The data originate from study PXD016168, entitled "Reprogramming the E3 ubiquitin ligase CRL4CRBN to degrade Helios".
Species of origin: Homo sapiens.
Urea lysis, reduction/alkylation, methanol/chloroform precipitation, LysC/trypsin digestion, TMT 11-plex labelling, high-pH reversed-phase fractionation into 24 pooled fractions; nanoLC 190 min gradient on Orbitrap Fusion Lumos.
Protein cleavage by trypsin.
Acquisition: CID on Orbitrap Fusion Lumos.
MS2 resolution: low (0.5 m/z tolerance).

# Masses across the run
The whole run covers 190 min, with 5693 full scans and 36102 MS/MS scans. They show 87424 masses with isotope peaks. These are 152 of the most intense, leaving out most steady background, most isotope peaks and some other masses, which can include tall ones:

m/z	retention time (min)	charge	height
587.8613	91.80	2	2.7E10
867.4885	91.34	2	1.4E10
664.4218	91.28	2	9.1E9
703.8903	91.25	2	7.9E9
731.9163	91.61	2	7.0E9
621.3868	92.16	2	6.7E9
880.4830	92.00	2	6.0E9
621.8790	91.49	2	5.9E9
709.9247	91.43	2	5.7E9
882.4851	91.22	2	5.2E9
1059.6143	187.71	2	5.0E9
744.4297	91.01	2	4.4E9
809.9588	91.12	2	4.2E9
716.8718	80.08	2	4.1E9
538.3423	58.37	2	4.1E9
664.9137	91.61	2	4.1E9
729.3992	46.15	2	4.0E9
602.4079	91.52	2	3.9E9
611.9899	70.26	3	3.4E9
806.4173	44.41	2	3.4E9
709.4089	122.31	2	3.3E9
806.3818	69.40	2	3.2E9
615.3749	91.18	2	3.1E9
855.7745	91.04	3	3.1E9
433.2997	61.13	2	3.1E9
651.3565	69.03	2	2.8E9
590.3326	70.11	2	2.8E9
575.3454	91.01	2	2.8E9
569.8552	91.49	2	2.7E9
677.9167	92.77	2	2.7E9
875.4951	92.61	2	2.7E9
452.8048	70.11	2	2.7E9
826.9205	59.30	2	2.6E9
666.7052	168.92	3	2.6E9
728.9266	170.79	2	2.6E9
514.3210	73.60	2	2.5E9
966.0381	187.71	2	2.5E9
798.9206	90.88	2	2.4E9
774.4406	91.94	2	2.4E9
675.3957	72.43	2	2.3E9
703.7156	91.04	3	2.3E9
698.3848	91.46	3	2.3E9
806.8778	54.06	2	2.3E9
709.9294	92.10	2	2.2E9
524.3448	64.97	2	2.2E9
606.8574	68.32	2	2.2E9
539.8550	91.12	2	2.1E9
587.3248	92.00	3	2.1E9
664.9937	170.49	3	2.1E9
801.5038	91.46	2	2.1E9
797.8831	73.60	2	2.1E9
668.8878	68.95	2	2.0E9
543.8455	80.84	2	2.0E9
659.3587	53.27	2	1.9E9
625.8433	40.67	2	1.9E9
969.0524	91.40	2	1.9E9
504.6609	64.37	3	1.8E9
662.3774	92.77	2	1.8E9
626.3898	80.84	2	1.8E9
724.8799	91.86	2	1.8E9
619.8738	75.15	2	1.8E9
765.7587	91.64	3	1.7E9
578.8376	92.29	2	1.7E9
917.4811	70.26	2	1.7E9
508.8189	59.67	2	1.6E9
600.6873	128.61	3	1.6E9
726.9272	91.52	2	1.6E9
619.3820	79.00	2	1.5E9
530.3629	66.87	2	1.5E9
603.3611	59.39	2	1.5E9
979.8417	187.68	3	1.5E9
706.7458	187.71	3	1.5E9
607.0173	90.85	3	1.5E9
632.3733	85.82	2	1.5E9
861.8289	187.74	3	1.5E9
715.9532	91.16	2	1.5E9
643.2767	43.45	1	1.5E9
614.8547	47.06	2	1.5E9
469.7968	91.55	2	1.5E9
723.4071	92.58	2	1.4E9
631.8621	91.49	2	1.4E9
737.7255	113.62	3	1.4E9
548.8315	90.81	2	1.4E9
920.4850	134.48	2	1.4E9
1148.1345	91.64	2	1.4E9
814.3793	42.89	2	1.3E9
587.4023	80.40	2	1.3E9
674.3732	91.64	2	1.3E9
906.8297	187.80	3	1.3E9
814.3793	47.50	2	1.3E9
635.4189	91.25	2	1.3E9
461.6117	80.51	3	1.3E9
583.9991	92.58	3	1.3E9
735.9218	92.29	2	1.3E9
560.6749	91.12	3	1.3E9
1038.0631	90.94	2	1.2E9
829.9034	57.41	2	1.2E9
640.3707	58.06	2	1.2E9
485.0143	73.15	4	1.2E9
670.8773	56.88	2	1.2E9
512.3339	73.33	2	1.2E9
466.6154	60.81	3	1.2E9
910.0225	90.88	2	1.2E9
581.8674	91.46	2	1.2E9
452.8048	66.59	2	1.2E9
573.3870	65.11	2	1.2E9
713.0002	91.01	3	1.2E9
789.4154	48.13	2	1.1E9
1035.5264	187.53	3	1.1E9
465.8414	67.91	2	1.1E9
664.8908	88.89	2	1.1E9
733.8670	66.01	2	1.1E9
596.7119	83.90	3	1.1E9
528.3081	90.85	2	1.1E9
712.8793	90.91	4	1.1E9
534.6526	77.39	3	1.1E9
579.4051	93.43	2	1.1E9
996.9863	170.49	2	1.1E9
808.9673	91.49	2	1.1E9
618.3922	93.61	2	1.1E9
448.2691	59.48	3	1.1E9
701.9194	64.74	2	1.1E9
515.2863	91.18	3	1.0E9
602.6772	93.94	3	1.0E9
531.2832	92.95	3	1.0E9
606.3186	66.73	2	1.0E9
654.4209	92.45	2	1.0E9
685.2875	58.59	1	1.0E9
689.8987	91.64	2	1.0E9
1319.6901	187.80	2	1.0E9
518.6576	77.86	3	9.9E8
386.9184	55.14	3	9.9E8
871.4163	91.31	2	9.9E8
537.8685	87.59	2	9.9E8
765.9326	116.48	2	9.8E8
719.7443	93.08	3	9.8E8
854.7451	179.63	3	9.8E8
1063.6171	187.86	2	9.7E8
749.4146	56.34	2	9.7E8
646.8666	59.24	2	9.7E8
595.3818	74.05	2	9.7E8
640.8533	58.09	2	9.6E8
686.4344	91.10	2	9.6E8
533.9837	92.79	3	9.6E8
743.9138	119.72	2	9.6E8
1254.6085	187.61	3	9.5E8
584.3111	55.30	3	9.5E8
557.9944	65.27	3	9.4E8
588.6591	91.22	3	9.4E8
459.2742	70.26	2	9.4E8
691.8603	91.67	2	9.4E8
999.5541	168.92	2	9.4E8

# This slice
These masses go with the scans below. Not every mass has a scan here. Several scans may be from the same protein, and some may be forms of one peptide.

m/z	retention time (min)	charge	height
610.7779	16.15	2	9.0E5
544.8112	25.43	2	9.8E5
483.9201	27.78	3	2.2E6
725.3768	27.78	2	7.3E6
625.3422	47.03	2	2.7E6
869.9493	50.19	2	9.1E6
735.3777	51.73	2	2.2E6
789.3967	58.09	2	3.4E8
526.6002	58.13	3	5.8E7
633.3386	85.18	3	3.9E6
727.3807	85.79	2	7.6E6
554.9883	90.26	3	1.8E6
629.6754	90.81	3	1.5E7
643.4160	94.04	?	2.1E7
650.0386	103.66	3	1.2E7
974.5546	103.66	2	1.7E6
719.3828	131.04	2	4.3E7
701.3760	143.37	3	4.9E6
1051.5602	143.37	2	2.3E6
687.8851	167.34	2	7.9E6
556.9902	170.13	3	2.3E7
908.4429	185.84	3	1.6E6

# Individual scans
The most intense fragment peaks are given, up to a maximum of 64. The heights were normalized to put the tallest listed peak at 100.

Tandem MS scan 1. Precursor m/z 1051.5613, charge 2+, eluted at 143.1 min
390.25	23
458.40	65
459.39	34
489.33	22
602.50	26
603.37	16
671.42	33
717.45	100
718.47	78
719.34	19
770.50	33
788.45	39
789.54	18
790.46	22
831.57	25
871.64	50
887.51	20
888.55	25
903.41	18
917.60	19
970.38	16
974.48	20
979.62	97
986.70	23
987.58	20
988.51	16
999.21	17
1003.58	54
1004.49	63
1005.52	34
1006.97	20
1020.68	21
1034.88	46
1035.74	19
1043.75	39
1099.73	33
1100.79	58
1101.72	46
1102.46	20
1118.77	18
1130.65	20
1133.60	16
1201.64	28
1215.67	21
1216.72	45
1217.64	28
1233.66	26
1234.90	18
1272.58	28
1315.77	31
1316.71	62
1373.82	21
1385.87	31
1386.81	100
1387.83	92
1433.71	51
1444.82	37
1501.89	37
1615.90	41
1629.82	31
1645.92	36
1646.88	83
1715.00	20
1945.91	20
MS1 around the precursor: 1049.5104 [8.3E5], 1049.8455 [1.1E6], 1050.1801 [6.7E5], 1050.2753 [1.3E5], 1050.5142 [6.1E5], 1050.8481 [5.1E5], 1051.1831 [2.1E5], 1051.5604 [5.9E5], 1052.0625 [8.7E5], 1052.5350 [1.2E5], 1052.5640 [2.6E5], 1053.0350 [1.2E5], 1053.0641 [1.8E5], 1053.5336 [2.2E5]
Sequence: [+229.1629]-C[+57.0215]VLDNGDIVVGASDGIIR (0.99)
Protein: Phospholipase A-2-activating protein (PLAA, Q9Y263)
Annotation: {"390.25": "b1", "458.40": "y4", "489.33": "b2", "602.50": "b3", "717.45": "b4", "788.45": "y8", "789.54": "y8 isotope", "831.57": "b5", "887.51": "y9", "888.55": "b6", "986.70": "y10", "1003.58": "b7", "1099.73": "y11", "1215.67": "b9", "1385.87": "y14"}

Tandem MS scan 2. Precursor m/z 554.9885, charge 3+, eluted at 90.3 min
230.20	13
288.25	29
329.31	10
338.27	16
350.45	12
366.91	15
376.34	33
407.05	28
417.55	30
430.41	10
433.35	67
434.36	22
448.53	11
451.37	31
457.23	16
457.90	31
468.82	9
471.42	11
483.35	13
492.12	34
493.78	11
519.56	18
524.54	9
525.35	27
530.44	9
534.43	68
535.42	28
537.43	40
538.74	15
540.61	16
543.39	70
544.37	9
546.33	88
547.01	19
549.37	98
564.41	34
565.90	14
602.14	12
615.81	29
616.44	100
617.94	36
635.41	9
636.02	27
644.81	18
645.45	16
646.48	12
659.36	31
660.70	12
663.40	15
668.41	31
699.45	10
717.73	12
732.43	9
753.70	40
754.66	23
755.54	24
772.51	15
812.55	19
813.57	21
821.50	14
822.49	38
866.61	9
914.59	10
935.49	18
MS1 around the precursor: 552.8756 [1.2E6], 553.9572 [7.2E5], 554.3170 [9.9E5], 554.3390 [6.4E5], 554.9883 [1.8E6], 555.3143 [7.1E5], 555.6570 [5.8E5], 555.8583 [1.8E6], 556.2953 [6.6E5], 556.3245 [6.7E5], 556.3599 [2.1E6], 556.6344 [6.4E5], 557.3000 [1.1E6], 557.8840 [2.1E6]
Sequence: [+229.1629]-LQPMITSETGK[+229.1629] (0.99)
Protein: Serum response factor (SRF, P11831)
Annotation: {"376.34": "y1", "407.05": "b5²⁺", "433.35": "y2", "434.36": "y2 isotope", "457.23": "b6²⁺", "471.42": "b2", "492.12": "b7-H2O²⁺", "534.43": "y3", "535.42": "y3 isotope", "549.37": "p-H2O³⁺", "615.81": "b9²⁺", "645.45": "y4-H2O", "663.40": "y4", "699.45": "b4", "812.55": "b5"}

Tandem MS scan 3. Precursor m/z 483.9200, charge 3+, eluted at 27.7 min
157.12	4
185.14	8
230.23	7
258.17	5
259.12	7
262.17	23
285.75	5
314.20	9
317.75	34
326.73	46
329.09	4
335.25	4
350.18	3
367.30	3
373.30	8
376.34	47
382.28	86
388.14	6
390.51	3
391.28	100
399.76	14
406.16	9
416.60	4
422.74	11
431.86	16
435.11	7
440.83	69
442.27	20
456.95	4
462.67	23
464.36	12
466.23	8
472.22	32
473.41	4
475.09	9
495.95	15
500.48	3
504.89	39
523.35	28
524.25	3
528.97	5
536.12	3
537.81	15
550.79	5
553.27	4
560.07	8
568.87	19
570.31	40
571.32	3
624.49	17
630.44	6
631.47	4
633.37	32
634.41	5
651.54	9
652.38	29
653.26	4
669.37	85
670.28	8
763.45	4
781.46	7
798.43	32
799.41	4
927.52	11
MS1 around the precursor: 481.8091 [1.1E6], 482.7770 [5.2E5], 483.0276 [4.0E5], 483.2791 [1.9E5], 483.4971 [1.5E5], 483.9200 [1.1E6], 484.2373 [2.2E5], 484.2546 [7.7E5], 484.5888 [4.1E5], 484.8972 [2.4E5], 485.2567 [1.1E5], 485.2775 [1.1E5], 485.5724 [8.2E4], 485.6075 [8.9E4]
Sequence: ALEQQVEEM[+15.9949]K[+229.1629] (0.99)
Protein: Myosin-9 (MYH9, P35579)
Annotation: {"157.12": "a2", "185.14": "b2", "262.17": "y2²⁺", "285.75": "b5²⁺", "314.20": "b3", "335.25": "b6²⁺", "376.34": "y1", "399.76": "b7²⁺", "431.86": "y5-H2O²⁺", "440.83": "y5²⁺", "442.27": "b4", "464.36": "b8²⁺", "495.95": "y6-H2O²⁺", "504.89": "y6²⁺", "523.35": "y2", "524.25": "y2 isotope", "537.81": "b9²⁺", "553.27": "b5-NH3", "568.87": "y7²⁺", "570.31": "b5", "571.32": "b5 isotope", "624.49": "y8-H2O²⁺", "633.37": "y8²⁺", "652.38": "y3", "653.26": "y3 isotope", "669.37": "b6", "670.28": "b6 isotope", "763.45": "y4-H2O", "781.46": "y4", "798.43": "b7", "799.41": "b7 isotope", "927.52": "b8"}

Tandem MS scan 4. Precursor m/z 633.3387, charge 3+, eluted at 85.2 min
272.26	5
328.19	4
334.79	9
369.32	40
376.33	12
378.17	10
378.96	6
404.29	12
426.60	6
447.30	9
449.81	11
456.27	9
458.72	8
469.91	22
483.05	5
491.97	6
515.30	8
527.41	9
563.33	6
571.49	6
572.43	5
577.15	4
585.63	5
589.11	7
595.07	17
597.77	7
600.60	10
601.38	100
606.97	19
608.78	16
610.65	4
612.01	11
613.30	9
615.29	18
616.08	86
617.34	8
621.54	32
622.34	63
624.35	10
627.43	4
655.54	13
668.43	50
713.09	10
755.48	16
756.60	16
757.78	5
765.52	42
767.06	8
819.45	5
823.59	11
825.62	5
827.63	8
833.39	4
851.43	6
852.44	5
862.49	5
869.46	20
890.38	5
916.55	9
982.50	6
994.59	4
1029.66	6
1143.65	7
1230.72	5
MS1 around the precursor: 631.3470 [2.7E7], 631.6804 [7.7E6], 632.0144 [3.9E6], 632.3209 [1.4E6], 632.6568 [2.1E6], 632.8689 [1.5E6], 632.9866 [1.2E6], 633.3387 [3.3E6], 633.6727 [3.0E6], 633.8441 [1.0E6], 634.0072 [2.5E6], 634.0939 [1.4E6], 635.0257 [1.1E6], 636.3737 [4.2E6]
Sequence: [+229.1629]-ALIQTC[+57.0215]LNSPDSPPR (0.99)
Protein: Serum response factor (SRF, P11831)
Annotation: {"272.26": "y2", "334.79": "y6²⁺", "369.32": "y3", "378.17": "y7²⁺", "456.27": "y4", "491.97": "y9²⁺", "515.30": "b7²⁺", "527.41": "b3", "571.49": "y5", "606.97": "b9-H2O²⁺", "616.08": "b9²⁺", "622.34": "y11²⁺", "655.54": "b4", "668.43": "y6", "713.09": "b11-H2O²⁺", "755.48": "y7", "756.60": "b5", "757.78": "b5 isotope", "765.52": "b12²⁺", "862.49": "b14²⁺", "869.46": "y8", "916.55": "b6", "982.50": "y9", "1029.66": "b7", "1143.65": "b8", "1230.72": "b9"}

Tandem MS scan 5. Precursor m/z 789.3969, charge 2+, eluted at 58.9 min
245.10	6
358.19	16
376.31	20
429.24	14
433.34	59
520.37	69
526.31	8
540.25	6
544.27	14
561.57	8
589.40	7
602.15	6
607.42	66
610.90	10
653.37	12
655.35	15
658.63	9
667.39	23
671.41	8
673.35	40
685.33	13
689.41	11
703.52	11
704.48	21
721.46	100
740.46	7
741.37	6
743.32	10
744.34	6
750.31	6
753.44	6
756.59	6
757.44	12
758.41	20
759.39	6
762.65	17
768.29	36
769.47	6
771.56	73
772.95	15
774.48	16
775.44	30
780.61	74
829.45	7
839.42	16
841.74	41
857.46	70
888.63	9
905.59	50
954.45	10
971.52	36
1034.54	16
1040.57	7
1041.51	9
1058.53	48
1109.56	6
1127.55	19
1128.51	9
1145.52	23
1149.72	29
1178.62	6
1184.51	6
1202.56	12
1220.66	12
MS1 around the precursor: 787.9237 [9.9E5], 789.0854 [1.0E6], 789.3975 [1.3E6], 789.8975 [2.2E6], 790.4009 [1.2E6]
Sequence: DELADEIANSSGK[+229.1629] (0.99)
Protein: Myosin-9 (MYH9, P35579)
Annotation: {"245.10": "b2", "358.19": "b3", "376.31": "y1", "429.24": "b4", "433.34": "y2", "520.37": "y3", "526.31": "b5-H2O", "544.27": "b5", "589.40": "y4-H2O", "607.42": "y4", "610.90": "y10²⁺", "655.35": "b6-H2O", "667.39": "y11²⁺", "673.35": "b6", "703.52": "y5-H2O", "704.48": "y5-NH3", "721.46": "y5", "758.41": "a7", "774.48": "y6-H2O", "775.44": "y6-NH3", "780.61": "p-H2O²⁺", "829.45": "a8", "839.42": "b8-H2O", "857.46": "b8", "888.63": "y7-NH3", "905.59": "y7", "954.45": "b9-NH3", "971.52": "b9", "1034.54": "y8", "1040.57": "b10-H2O", "1041.51": "b10-NH3", "1058.53": "b10", "1127.55": "b11-H2O", "1145.52": "b11", "1149.72": "y9", "1184.51": "b12-H2O", "1202.56": "b12", "1220.66": "y10"}

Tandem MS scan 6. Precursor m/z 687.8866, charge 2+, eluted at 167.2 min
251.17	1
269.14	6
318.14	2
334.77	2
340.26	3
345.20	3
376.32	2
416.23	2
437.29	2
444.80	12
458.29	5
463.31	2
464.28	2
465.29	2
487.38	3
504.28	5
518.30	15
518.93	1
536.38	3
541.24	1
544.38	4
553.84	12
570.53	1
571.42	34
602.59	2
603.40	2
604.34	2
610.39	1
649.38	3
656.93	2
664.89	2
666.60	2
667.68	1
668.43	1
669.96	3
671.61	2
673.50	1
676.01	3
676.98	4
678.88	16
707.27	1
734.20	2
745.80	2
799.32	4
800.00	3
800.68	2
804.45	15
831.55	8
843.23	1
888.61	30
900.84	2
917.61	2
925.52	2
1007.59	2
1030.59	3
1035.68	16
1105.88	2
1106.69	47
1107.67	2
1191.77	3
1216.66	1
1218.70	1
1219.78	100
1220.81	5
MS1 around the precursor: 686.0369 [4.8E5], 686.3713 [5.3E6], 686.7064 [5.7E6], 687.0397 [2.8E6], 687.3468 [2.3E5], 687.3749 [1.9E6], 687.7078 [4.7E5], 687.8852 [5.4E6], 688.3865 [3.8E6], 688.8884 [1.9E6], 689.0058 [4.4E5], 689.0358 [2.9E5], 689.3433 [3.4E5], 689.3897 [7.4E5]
Sequence: [+229.1629]-DLLPYGFAIH (0.99)
Protein: U5 small nuclear ribonucleoprotein 200 kDa helicase (SNRNP200, O75643)
Annotation: {"269.14": "y2", "340.26": "y3", "345.20": "b1", "458.29": "b2", "487.38": "y4", "544.38": "y5", "571.42": "b3", "678.88": "p-H2O²⁺", "804.45": "y7", "831.55": "b5", "888.61": "b6", "1030.59": "y9", "1035.68": "b7", "1106.69": "b8", "1107.67": "b8 isotope", "1191.77": "a9", "1219.78": "b9", "1220.81": "b9 isotope"}

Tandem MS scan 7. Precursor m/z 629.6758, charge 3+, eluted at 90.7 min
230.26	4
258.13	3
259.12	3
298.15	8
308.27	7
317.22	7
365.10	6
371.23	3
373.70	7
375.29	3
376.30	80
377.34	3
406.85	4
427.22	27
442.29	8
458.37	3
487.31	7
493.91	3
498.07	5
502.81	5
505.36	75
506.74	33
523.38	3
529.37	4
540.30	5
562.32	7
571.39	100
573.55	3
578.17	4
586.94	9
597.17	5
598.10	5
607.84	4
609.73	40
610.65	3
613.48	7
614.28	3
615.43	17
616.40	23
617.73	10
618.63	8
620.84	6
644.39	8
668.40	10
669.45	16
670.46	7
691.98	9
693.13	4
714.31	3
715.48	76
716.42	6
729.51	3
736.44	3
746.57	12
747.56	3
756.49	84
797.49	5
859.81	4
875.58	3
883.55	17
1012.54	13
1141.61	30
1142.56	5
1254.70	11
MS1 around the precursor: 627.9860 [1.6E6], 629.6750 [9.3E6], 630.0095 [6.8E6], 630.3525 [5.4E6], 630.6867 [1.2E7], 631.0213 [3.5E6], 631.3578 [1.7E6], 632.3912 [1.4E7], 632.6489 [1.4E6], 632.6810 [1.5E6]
Sequence: [+229.1629]-DLADAPAEELQEK[+229.1629] (0.99)
Protein: Protein cramped-like (CRAMP1, Q96RY5)
Annotation: {"376.30": "y1", "377.34": "y1 isotope", "406.85": "b6²⁺", "442.29": "b7²⁺", "458.37": "b2", "487.31": "y2-H2O", "502.81": "y6²⁺", "505.36": "y2", "506.74": "b8²⁺", "529.37": "b3", "562.32": "b9-H2O²⁺", "571.39": "b9²⁺", "586.94": "y8²⁺", "615.43": "y3-H2O", "616.40": "y3-NH3 or a4", "644.39": "b4", "691.98": "b11²⁺", "715.48": "y11²⁺ or b5", "729.51": "y4-NH3", "746.57": "y4", "756.49": "b12²⁺", "875.58": "y5", "883.55": "b7", "1012.54": "b8", "1141.61": "b9", "1142.56": "b9 isotope", "1254.70": "b10"}

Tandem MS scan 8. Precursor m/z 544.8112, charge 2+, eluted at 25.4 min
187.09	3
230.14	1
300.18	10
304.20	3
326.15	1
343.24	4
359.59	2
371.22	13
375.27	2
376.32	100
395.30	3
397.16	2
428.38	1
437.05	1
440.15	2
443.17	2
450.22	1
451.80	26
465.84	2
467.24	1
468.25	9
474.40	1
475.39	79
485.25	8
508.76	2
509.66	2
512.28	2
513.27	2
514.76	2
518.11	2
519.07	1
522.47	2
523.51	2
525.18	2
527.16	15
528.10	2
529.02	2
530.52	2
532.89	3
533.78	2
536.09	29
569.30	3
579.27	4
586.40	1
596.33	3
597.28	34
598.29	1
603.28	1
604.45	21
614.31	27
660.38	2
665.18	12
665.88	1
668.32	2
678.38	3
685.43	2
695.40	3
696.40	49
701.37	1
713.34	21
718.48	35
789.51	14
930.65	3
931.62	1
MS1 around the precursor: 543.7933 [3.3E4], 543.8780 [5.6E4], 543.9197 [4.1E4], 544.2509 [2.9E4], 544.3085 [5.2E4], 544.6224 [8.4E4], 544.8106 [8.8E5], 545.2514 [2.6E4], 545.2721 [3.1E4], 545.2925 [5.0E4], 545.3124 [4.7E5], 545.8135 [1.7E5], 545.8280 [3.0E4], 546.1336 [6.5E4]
Sequence: GELANEVK[+229.1629] (0.99)
Protein: Myosin-9 (MYH9, P35579)
Annotation: {"187.09": "b2", "300.18": "b3", "343.24": "a4", "371.22": "b4", "376.32": "y1", "395.30": "y5²⁺", "451.80": "y6²⁺", "468.25": "b5-NH3", "475.39": "y2", "485.25": "b5", "536.09": "p-H2O²⁺", "596.33": "b6-H2O", "597.28": "b6-NH3", "598.29": "b6-NH3 isotope", "604.45": "y3", "614.31": "b6", "695.40": "b7-H2O", "696.40": "b7-NH3", "713.34": "b7", "718.48": "y4", "789.51": "y5"}

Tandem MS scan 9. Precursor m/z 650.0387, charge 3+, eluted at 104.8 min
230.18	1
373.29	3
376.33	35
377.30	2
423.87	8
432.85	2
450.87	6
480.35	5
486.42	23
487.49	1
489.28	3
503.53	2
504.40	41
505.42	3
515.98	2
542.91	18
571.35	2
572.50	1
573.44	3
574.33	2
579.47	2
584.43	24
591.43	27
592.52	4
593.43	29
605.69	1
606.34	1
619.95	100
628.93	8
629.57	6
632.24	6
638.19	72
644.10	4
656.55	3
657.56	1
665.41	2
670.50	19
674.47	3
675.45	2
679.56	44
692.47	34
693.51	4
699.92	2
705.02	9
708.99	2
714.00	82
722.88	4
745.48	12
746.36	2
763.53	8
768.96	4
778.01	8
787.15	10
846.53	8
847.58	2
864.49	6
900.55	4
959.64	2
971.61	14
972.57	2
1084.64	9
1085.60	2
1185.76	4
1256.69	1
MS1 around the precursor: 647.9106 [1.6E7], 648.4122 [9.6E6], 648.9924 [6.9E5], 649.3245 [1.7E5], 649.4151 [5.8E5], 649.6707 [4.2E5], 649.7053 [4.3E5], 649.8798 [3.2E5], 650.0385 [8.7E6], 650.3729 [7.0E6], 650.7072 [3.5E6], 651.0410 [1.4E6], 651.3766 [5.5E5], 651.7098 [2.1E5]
Sequence: [+229.1629]-LEAEDIALTATSQK[+229.1629] (0.99)
Protein: Gamma-parvin (PARVG, Q9HBI0)
Annotation: {"376.33": "y1", "377.30": "y1 isotope", "432.85": "y6²⁺", "480.35": "y7-H2O²⁺", "486.42": "b7²⁺ or y2-H2O", "489.28": "y7²⁺", "504.40": "y2", "505.42": "y2 isotope", "542.91": "b8²⁺", "573.44": "y3-H2O", "584.43": "b9-H2O²⁺", "591.43": "y3", "592.52": "y3 isotope", "593.43": "b9²⁺", "619.95": "b10-H2O²⁺", "628.93": "b10²⁺", "644.10": "p-H2O³⁺", "670.50": "b11-H2O²⁺", "674.47": "y4-H2O", "679.56": "b11²⁺", "692.47": "y4", "693.51": "y4 isotope", "714.00": "b12-H2O²⁺", "722.88": "b12²⁺", "745.48": "y5-H2O", "746.36": "y5-H2O isotope", "763.53": "y5", "778.01": "b13-H2O²⁺", "787.15": "b13²⁺", "846.53": "y6-H2O", "847.58": "y6-H2O isotope", "864.49": "y6", "900.55": "b6", "971.61": "b7", "972.57": "b7 isotope", "1084.64": "b8", "1085.60": "b8 isotope", "1185.76": "b9"}

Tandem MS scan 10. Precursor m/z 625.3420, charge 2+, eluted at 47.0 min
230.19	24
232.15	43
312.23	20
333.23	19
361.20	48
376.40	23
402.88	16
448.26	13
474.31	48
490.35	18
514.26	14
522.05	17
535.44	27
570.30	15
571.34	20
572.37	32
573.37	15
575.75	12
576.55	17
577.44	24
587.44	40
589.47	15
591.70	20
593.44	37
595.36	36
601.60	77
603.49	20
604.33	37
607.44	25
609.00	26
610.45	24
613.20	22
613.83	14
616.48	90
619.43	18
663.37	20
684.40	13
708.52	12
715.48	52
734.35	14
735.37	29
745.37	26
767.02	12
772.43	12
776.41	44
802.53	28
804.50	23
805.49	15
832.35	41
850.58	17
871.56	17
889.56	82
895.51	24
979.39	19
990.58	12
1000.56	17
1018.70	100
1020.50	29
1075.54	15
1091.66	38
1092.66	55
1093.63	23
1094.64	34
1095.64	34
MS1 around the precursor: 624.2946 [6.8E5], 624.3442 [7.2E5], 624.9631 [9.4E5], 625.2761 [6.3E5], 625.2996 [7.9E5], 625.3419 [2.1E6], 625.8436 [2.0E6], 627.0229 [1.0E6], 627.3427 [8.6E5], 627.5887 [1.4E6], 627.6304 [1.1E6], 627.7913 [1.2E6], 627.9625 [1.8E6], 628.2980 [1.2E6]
Sequence: [+229.1629]-MLLQSSEGR (0.99)
Protein: U5 small nuclear ribonucleoprotein 200 kDa helicase (SNRNP200, O75643)
Annotation: {"232.15": "y2", "333.23": "a1", "361.20": "y3", "448.26": "y4", "474.31": "b2", "535.44": "y5", "587.44": "b3", "616.48": "p-H2O²⁺", "663.37": "y6", "715.48": "b4", "776.41": "y7", "802.53": "b5", "871.56": "b6-H2O", "889.56": "y8", "990.58": "a7", "1000.56": "b7-H2O", "1018.70": "b7", "1075.54": "b8"}

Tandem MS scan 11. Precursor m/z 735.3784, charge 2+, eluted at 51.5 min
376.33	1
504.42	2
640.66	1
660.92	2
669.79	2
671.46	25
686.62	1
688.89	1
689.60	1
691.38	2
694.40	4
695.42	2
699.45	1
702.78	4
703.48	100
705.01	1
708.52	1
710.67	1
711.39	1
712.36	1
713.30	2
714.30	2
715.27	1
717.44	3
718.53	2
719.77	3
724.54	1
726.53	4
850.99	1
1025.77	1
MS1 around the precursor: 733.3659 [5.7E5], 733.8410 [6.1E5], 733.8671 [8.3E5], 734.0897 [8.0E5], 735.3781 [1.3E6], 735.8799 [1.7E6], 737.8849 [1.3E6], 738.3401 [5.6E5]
Sequence: [+229.1629]-TNVALM[+15.9949]C[+57.0215]M[+15.9949]LR (0.60) or anything else (0.40)
Protein: U5 small nuclear ribonucleoprotein 200 kDa helicase (SNRNP200, O75643), if the peptide is right
Annotation: {"726.53": "p-H2O²⁺"}

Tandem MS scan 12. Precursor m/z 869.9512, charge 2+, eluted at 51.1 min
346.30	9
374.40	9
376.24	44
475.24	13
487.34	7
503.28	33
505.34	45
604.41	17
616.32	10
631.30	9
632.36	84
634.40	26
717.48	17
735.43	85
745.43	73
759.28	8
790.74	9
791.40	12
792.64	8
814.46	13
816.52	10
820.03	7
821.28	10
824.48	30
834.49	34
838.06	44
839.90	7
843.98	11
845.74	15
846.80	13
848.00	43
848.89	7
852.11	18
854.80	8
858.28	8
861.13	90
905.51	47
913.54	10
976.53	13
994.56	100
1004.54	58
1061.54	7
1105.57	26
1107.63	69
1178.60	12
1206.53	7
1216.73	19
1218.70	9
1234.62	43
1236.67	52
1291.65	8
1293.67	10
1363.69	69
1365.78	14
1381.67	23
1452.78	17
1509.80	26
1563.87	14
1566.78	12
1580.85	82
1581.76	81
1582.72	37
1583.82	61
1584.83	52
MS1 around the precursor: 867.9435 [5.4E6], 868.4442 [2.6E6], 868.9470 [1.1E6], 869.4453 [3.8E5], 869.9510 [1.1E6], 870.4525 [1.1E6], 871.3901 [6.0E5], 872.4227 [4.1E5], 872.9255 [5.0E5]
Sequence: [+229.1629]-GSEEIC[+57.0215]VTEEK[+229.1629] (0.99)
Protein: Transcription factor TFIIIB component B'' homolog (BDP1, A6H8Y1)
Annotation: {"346.30": "a2", "374.40": "b2", "376.24": "y1", "475.24": "a3", "487.34": "y2-H2O", "503.28": "b3", "505.34": "y2", "604.41": "a4", "616.32": "y3-H2O", "632.36": "b4", "634.40": "y3", "717.48": "y4-H2O or a5", "735.43": "y4", "745.43": "b5", "816.52": "y5-H2O", "834.49": "y5", "861.13": "p-H2O²⁺", "905.51": "b6", "976.53": "y6-H2O or a7", "994.56": "y6", "1004.54": "b7", "1105.57": "b8", "1107.63": "y7", "1206.53": "a9", "1218.70": "y8-H2O", "1234.62": "b9", "1236.67": "y8", "1363.69": "b10", "1365.78": "y9", "1452.78": "y10"}

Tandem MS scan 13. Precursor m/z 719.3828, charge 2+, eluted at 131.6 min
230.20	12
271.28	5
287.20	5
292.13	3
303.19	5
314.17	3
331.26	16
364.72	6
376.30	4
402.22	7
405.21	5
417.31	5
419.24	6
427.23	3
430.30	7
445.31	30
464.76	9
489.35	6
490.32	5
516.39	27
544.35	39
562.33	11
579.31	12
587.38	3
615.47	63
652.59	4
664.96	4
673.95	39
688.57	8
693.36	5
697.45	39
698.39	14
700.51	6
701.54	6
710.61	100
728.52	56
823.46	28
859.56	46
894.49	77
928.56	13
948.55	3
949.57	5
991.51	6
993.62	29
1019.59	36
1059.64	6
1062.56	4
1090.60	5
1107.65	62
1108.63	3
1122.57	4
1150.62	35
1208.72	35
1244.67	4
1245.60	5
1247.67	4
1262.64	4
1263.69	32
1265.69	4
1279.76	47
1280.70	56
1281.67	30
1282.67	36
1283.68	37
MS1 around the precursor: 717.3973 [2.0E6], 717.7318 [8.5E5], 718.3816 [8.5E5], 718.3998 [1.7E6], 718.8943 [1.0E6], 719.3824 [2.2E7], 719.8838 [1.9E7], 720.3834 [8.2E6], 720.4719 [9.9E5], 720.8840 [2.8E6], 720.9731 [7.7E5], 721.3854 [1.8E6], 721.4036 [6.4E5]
Sequence: [+229.1629]-TNVALMC[+57.0215]MLR (0.99)
Protein: U5 small nuclear ribonucleoprotein 200 kDa helicase (SNRNP200, O75643)
Annotation: {"271.28": "y2-NH3", "303.19": "a1", "331.26": "b1", "402.22": "y3-NH3", "417.31": "a2", "419.24": "y3", "427.23": "b2-H2O", "445.31": "b2", "516.39": "a3", "544.35": "b3", "562.33": "y4-NH3", "579.31": "y4", "587.38": "a4", "615.47": "b4", "693.36": "y5-NH3", "700.51": "a5", "710.61": "p-H2O²⁺", "728.52": "b5", "823.46": "y6", "859.56": "b6", "894.49": "y7", "993.62": "y8", "1019.59": "b7", "1090.60": "y9-NH3", "1107.65": "y9", "1108.63": "y9 isotope", "1150.62": "b8", "1245.60": "b9-H2O", "1263.69": "b9"}

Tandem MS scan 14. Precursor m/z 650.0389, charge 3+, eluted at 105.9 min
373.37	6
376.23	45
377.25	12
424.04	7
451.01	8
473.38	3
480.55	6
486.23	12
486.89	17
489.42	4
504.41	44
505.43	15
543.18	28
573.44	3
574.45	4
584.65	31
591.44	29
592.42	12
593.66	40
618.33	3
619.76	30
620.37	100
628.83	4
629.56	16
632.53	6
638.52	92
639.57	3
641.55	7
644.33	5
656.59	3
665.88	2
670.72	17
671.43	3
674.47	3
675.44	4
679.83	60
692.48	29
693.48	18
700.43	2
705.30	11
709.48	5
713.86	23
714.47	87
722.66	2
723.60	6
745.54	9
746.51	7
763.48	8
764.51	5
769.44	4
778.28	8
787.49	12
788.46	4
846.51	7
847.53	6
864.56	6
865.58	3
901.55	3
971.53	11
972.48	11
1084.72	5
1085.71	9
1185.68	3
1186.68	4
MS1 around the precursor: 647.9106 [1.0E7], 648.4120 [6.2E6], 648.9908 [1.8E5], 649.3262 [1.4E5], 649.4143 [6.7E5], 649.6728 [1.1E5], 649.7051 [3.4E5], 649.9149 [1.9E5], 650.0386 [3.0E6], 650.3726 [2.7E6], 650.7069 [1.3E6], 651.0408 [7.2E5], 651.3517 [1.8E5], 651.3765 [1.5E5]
Same precursor as scan 9. The peaks in common include scan 9's b11²⁺, y1, y2, y3, y4, y5, y6 and y7²⁺.
Sequence: [+229.1629]-LEAEDIALTATSQK[+229.1629] (0.99)
Protein: Gamma-parvin (PARVG, Q9HBI0)
Annotation: {"376.23": "y1", "377.25": "y1 isotope", "451.01": "b6²⁺", "486.23": "b7²⁺", "489.42": "y7²⁺", "504.41": "y2", "505.43": "y2 isotope", "543.18": "b8²⁺", "573.44": "y3-H2O", "574.45": "y3-NH3", "584.65": "b9-H2O²⁺", "591.44": "y3", "592.42": "y3 isotope", "593.66": "b9²⁺", "619.76": "b10-H2O²⁺", "670.72": "b11-H2O²⁺", "674.47": "y4-H2O", "675.44": "y4-NH3", "679.83": "b11²⁺", "692.48": "y4", "713.86": "b12-H2O²⁺", "745.54": "y5-H2O", "763.48": "y5", "769.44": "b5-H2O", "787.49": "b5", "788.46": "b5 isotope", "846.51": "y6-H2O", "864.56": "y6", "865.58": "y6 isotope", "971.53": "b7", "1084.72": "b8", "1185.68": "b9"}

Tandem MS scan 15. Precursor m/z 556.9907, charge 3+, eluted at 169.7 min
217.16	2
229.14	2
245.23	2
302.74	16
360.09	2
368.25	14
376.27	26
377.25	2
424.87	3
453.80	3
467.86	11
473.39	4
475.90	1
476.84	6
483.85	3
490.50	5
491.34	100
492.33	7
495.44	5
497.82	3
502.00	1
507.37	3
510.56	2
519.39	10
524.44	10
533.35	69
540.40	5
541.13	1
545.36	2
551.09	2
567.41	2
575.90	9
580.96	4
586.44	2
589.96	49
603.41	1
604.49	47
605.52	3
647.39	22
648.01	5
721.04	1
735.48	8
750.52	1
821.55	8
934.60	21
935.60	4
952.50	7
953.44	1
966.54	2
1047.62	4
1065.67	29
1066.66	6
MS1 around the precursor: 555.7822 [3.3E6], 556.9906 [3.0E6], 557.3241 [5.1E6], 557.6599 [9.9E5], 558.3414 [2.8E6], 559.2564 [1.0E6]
Sequence: LDLVHTAALMLDK[+229.1629] (0.99)
Protein: U5 small nuclear ribonucleoprotein 200 kDa helicase (SNRNP200, O75643)
Annotation: {"229.14": "b2", "302.74": "y3²⁺", "368.25": "y4²⁺", "424.87": "y5²⁺", "467.86": "b9²⁺", "473.39": "y2-H2O", "491.34": "y2", "492.33": "y2 isotope", "519.39": "y12³⁺", "524.44": "b10-H2O²⁺", "533.35": "b10²⁺", "580.96": "b11-H2O²⁺", "586.44": "y3-H2O", "589.96": "b11²⁺", "604.49": "y3", "605.52": "y3 isotope", "647.39": "b12²⁺", "735.48": "y4", "750.52": "b7", "821.55": "b8", "934.60": "b9", "935.60": "b9 isotope", "1047.62": "b10-H2O", "1065.67": "b10", "1066.66": "b10 isotope"}

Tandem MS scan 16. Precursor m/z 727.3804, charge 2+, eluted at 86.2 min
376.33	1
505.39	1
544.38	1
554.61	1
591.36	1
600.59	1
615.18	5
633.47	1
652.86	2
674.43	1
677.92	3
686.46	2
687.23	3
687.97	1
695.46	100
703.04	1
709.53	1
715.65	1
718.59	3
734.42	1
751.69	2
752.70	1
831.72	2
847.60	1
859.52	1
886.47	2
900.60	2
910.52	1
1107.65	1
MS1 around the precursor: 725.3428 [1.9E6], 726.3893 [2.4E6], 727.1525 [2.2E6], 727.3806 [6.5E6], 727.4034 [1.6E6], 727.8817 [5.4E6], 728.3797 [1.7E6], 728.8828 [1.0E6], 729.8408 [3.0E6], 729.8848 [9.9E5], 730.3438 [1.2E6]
Sequence: [+229.1629]-TNVALMC[+57.0215]M[+15.9949]LR (0.80) or [+229.1629]-TNVALM[+15.9949]C[+57.0215]MLR (0.10)
The doubt is over which residue is modified.
Protein: U5 small nuclear ribonucleoprotein 200 kDa helicase (SNRNP200, O75643)
Annotation (first sequence): {"615.18": "b4", "718.59": "p-H2O²⁺"}

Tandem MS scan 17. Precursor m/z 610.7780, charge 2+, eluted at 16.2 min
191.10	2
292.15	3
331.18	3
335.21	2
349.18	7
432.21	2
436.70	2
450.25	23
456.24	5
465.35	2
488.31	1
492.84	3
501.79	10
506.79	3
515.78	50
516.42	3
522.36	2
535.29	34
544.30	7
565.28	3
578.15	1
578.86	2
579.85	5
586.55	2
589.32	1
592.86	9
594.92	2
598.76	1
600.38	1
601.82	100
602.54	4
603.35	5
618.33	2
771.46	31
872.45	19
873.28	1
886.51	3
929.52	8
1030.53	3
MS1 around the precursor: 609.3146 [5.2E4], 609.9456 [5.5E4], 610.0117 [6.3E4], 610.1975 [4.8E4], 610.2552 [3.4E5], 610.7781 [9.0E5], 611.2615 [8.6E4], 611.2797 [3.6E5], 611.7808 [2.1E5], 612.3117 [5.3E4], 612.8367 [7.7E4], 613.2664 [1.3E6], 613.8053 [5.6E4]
Sequence: [+229.1629]-EEDPATGTGD (0.99)
Protein: Ubiquitin carboxyl-terminal hydrolase 5 (USP5, P45974)
Annotation: {"191.10": "y2", "292.15": "y3", "349.18": "y4", "432.21": "y5-H2O", "450.25": "y5", "488.31": "b2", "601.82": "p-H2O²⁺", "603.35": "b3", "771.46": "b5", "872.45": "b6", "873.28": "b6 isotope", "929.52": "b7", "1030.53": "b8"}

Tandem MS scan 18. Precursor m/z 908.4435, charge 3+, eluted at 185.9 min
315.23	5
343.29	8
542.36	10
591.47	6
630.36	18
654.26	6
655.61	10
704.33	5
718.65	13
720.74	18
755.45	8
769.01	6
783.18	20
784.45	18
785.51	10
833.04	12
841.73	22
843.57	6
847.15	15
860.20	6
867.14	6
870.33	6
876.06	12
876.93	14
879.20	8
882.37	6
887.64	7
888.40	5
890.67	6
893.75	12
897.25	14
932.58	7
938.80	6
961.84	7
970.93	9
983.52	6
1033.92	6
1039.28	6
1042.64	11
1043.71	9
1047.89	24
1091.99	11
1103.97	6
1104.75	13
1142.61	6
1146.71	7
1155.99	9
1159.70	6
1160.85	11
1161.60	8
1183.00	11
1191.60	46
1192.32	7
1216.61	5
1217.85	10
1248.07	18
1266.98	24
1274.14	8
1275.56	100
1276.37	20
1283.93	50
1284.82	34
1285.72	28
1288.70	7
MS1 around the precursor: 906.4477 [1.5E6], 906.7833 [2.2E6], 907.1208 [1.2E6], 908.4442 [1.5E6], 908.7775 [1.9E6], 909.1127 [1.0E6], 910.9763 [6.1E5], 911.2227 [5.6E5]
Sequence: [+229.1629]-IAQLEEELEEEQGNTELINDR with a sodium ion in place of a proton (+21.982 Da) (unlocalised) (0.90)
Protein: Myosin-9 (MYH9, P35579)
Annotation: {"315.23": "a1", "343.29": "b1", "542.36": "b3", "630.36": "y5", "655.61": "b4", "718.65": "b10²⁺", "720.74": "y12²⁺", "783.18": "b11²⁺", "784.45": "b5", "785.51": "b5 isotope", "841.73": "y14²⁺", "847.15": "b12²⁺", "932.58": "b14²⁺", "970.93": "y16²⁺", "1042.64": "b7", "1043.71": "b7 isotope", "1047.89": "b16²⁺", "1091.99": "y18²⁺", "1103.97": "b17²⁺", "1142.61": "y10-NH3", "1146.71": "y19-H2O²⁺", "1155.99": "y19²⁺", "1159.70": "y10", "1160.85": "b18²⁺", "1217.85": "b19²⁺", "1275.56": "b20²⁺", "1288.70": "y11"}

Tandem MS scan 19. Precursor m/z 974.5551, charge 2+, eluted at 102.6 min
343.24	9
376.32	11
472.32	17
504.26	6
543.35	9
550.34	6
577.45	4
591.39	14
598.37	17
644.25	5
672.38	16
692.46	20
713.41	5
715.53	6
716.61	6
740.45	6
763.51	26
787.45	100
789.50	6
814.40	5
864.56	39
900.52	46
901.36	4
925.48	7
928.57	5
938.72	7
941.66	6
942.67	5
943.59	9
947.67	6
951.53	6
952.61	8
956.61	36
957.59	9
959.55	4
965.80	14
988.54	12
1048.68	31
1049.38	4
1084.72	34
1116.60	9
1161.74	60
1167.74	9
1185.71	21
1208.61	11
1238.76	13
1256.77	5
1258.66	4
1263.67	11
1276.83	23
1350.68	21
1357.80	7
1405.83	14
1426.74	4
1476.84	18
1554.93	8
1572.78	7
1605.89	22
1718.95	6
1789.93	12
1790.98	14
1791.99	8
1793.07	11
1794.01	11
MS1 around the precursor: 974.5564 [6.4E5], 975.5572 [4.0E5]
The same neutral mass as scan 14, in a different charge state, but 3 min earlier. Shared peaks include scan 14's b8, b9, y1, y2, y3, y4, y5 and y6.
Sequence: [+229.1629]-LEAEDIALTATSQK[+229.1629] (0.99)
Protein: Gamma-parvin (PARVG, Q9HBI0)
Annotation: {"343.24": "b1", "376.32": "y1", "472.32": "b2", "504.26": "y2", "543.35": "b3", "591.39": "y3", "672.38": "b4", "692.46": "y4", "763.51": "y5", "787.45": "b5", "864.56": "y6", "900.52": "b6", "901.36": "b6 isotope", "943.59": "a7", "959.55": "y7-H2O", "965.80": "p-H2O²⁺", "1048.68": "y8", "1084.72": "b8", "1161.74": "y9", "1167.74": "b9-H2O", "1185.71": "b9", "1238.76": "b10-H2O", "1256.77": "b10", "1258.66": "y10-H2O", "1276.83": "y10", "1357.80": "b11", "1405.83": "y11", "1426.74": "b12-H2O", "1476.84": "y12", "1554.93": "b13-H2O", "1572.78": "b13", "1605.89": "y13"}

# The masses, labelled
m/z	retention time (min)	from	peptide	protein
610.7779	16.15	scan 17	[+229.1629]-EEDPATGTGD	USP5
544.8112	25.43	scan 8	GELANEVK[+229.1629]	MYH9
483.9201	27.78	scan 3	ALEQQVEEM[+15.9949]K[+229.1629]	MYH9
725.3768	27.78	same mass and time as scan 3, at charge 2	ALEQQVEEM[+15.9949]K[+229.1629]	MYH9
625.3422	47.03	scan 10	[+229.1629]-MLLQSSEGR	SNRNP200
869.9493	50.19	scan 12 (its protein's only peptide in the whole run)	[+229.1629]-GSEEIC[+57.0215]VTEEK[+229.1629]	BDP1 (rests on one peptide)
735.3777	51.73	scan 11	[+229.1629]-TNVALM[+15.9949]C[+57.0215]M[+15.9949]LR (uncertain)	SNRNP200, if the peptide is right
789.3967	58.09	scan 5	DELADEIANSSGK[+229.1629]	MYH9
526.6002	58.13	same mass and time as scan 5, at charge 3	DELADEIANSSGK[+229.1629]	MYH9
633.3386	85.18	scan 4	[+229.1629]-ALIQTC[+57.0215]LNSPDSPPR	SRF
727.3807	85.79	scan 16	[+229.1629]-TNVALMC[+57.0215]M[+15.9949]LR (site uncertain)	SNRNP200
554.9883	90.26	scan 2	[+229.1629]-LQPMITSETGK[+229.1629]	SRF
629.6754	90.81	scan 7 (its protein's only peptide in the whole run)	[+229.1629]-DLADAPAEELQEK[+229.1629]	CRAMP1 (rests on one peptide)
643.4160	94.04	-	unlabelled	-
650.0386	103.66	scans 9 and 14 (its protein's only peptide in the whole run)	[+229.1629]-LEAEDIALTATSQK[+229.1629]	PARVG (rests on one peptide)
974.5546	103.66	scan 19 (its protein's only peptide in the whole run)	[+229.1629]-LEAEDIALTATSQK[+229.1629]	PARVG (rests on one peptide)
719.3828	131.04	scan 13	[+229.1629]-TNVALMC[+57.0215]MLR	SNRNP200
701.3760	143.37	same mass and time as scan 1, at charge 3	[+229.1629]-C[+57.0215]VLDNGDIVVGASDGIIR	PLAA
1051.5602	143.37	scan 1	[+229.1629]-C[+57.0215]VLDNGDIVVGASDGIIR	PLAA
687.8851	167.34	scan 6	[+229.1629]-DLLPYGFAIH	SNRNP200
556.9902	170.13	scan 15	LDLVHTAALMLDK[+229.1629]	SNRNP200
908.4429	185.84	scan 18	[+229.1629]-IAQLEEELEEEQGNTELINDR plus a sodium ion in place of a proton (+21.982 Da), site not determined	MYH9

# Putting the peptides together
- Scans 2 and 4: 2 peptides of Serum response factor (SRF, P11831). These scans cover residues 202-227 of its 508 residues.
- Scans 3, 5, 8 and 18: 4 peptides of Myosin-9 (MYH9, P35579). These scans cover residues 1227-1234, 1529-1538, 1704-1716 and 1731-1751 of its 1960 residues.
- Scans 6, 10, 13, 15 and 16: 4 peptides of U5 small nuclear ribonucleoprotein 200 kDa helicase (SNRNP200, O75643). These scans cover residues 510-519, 776-785, 954-966 and 1367-1375 of its 2136 residues. Scan 11 may belong here too.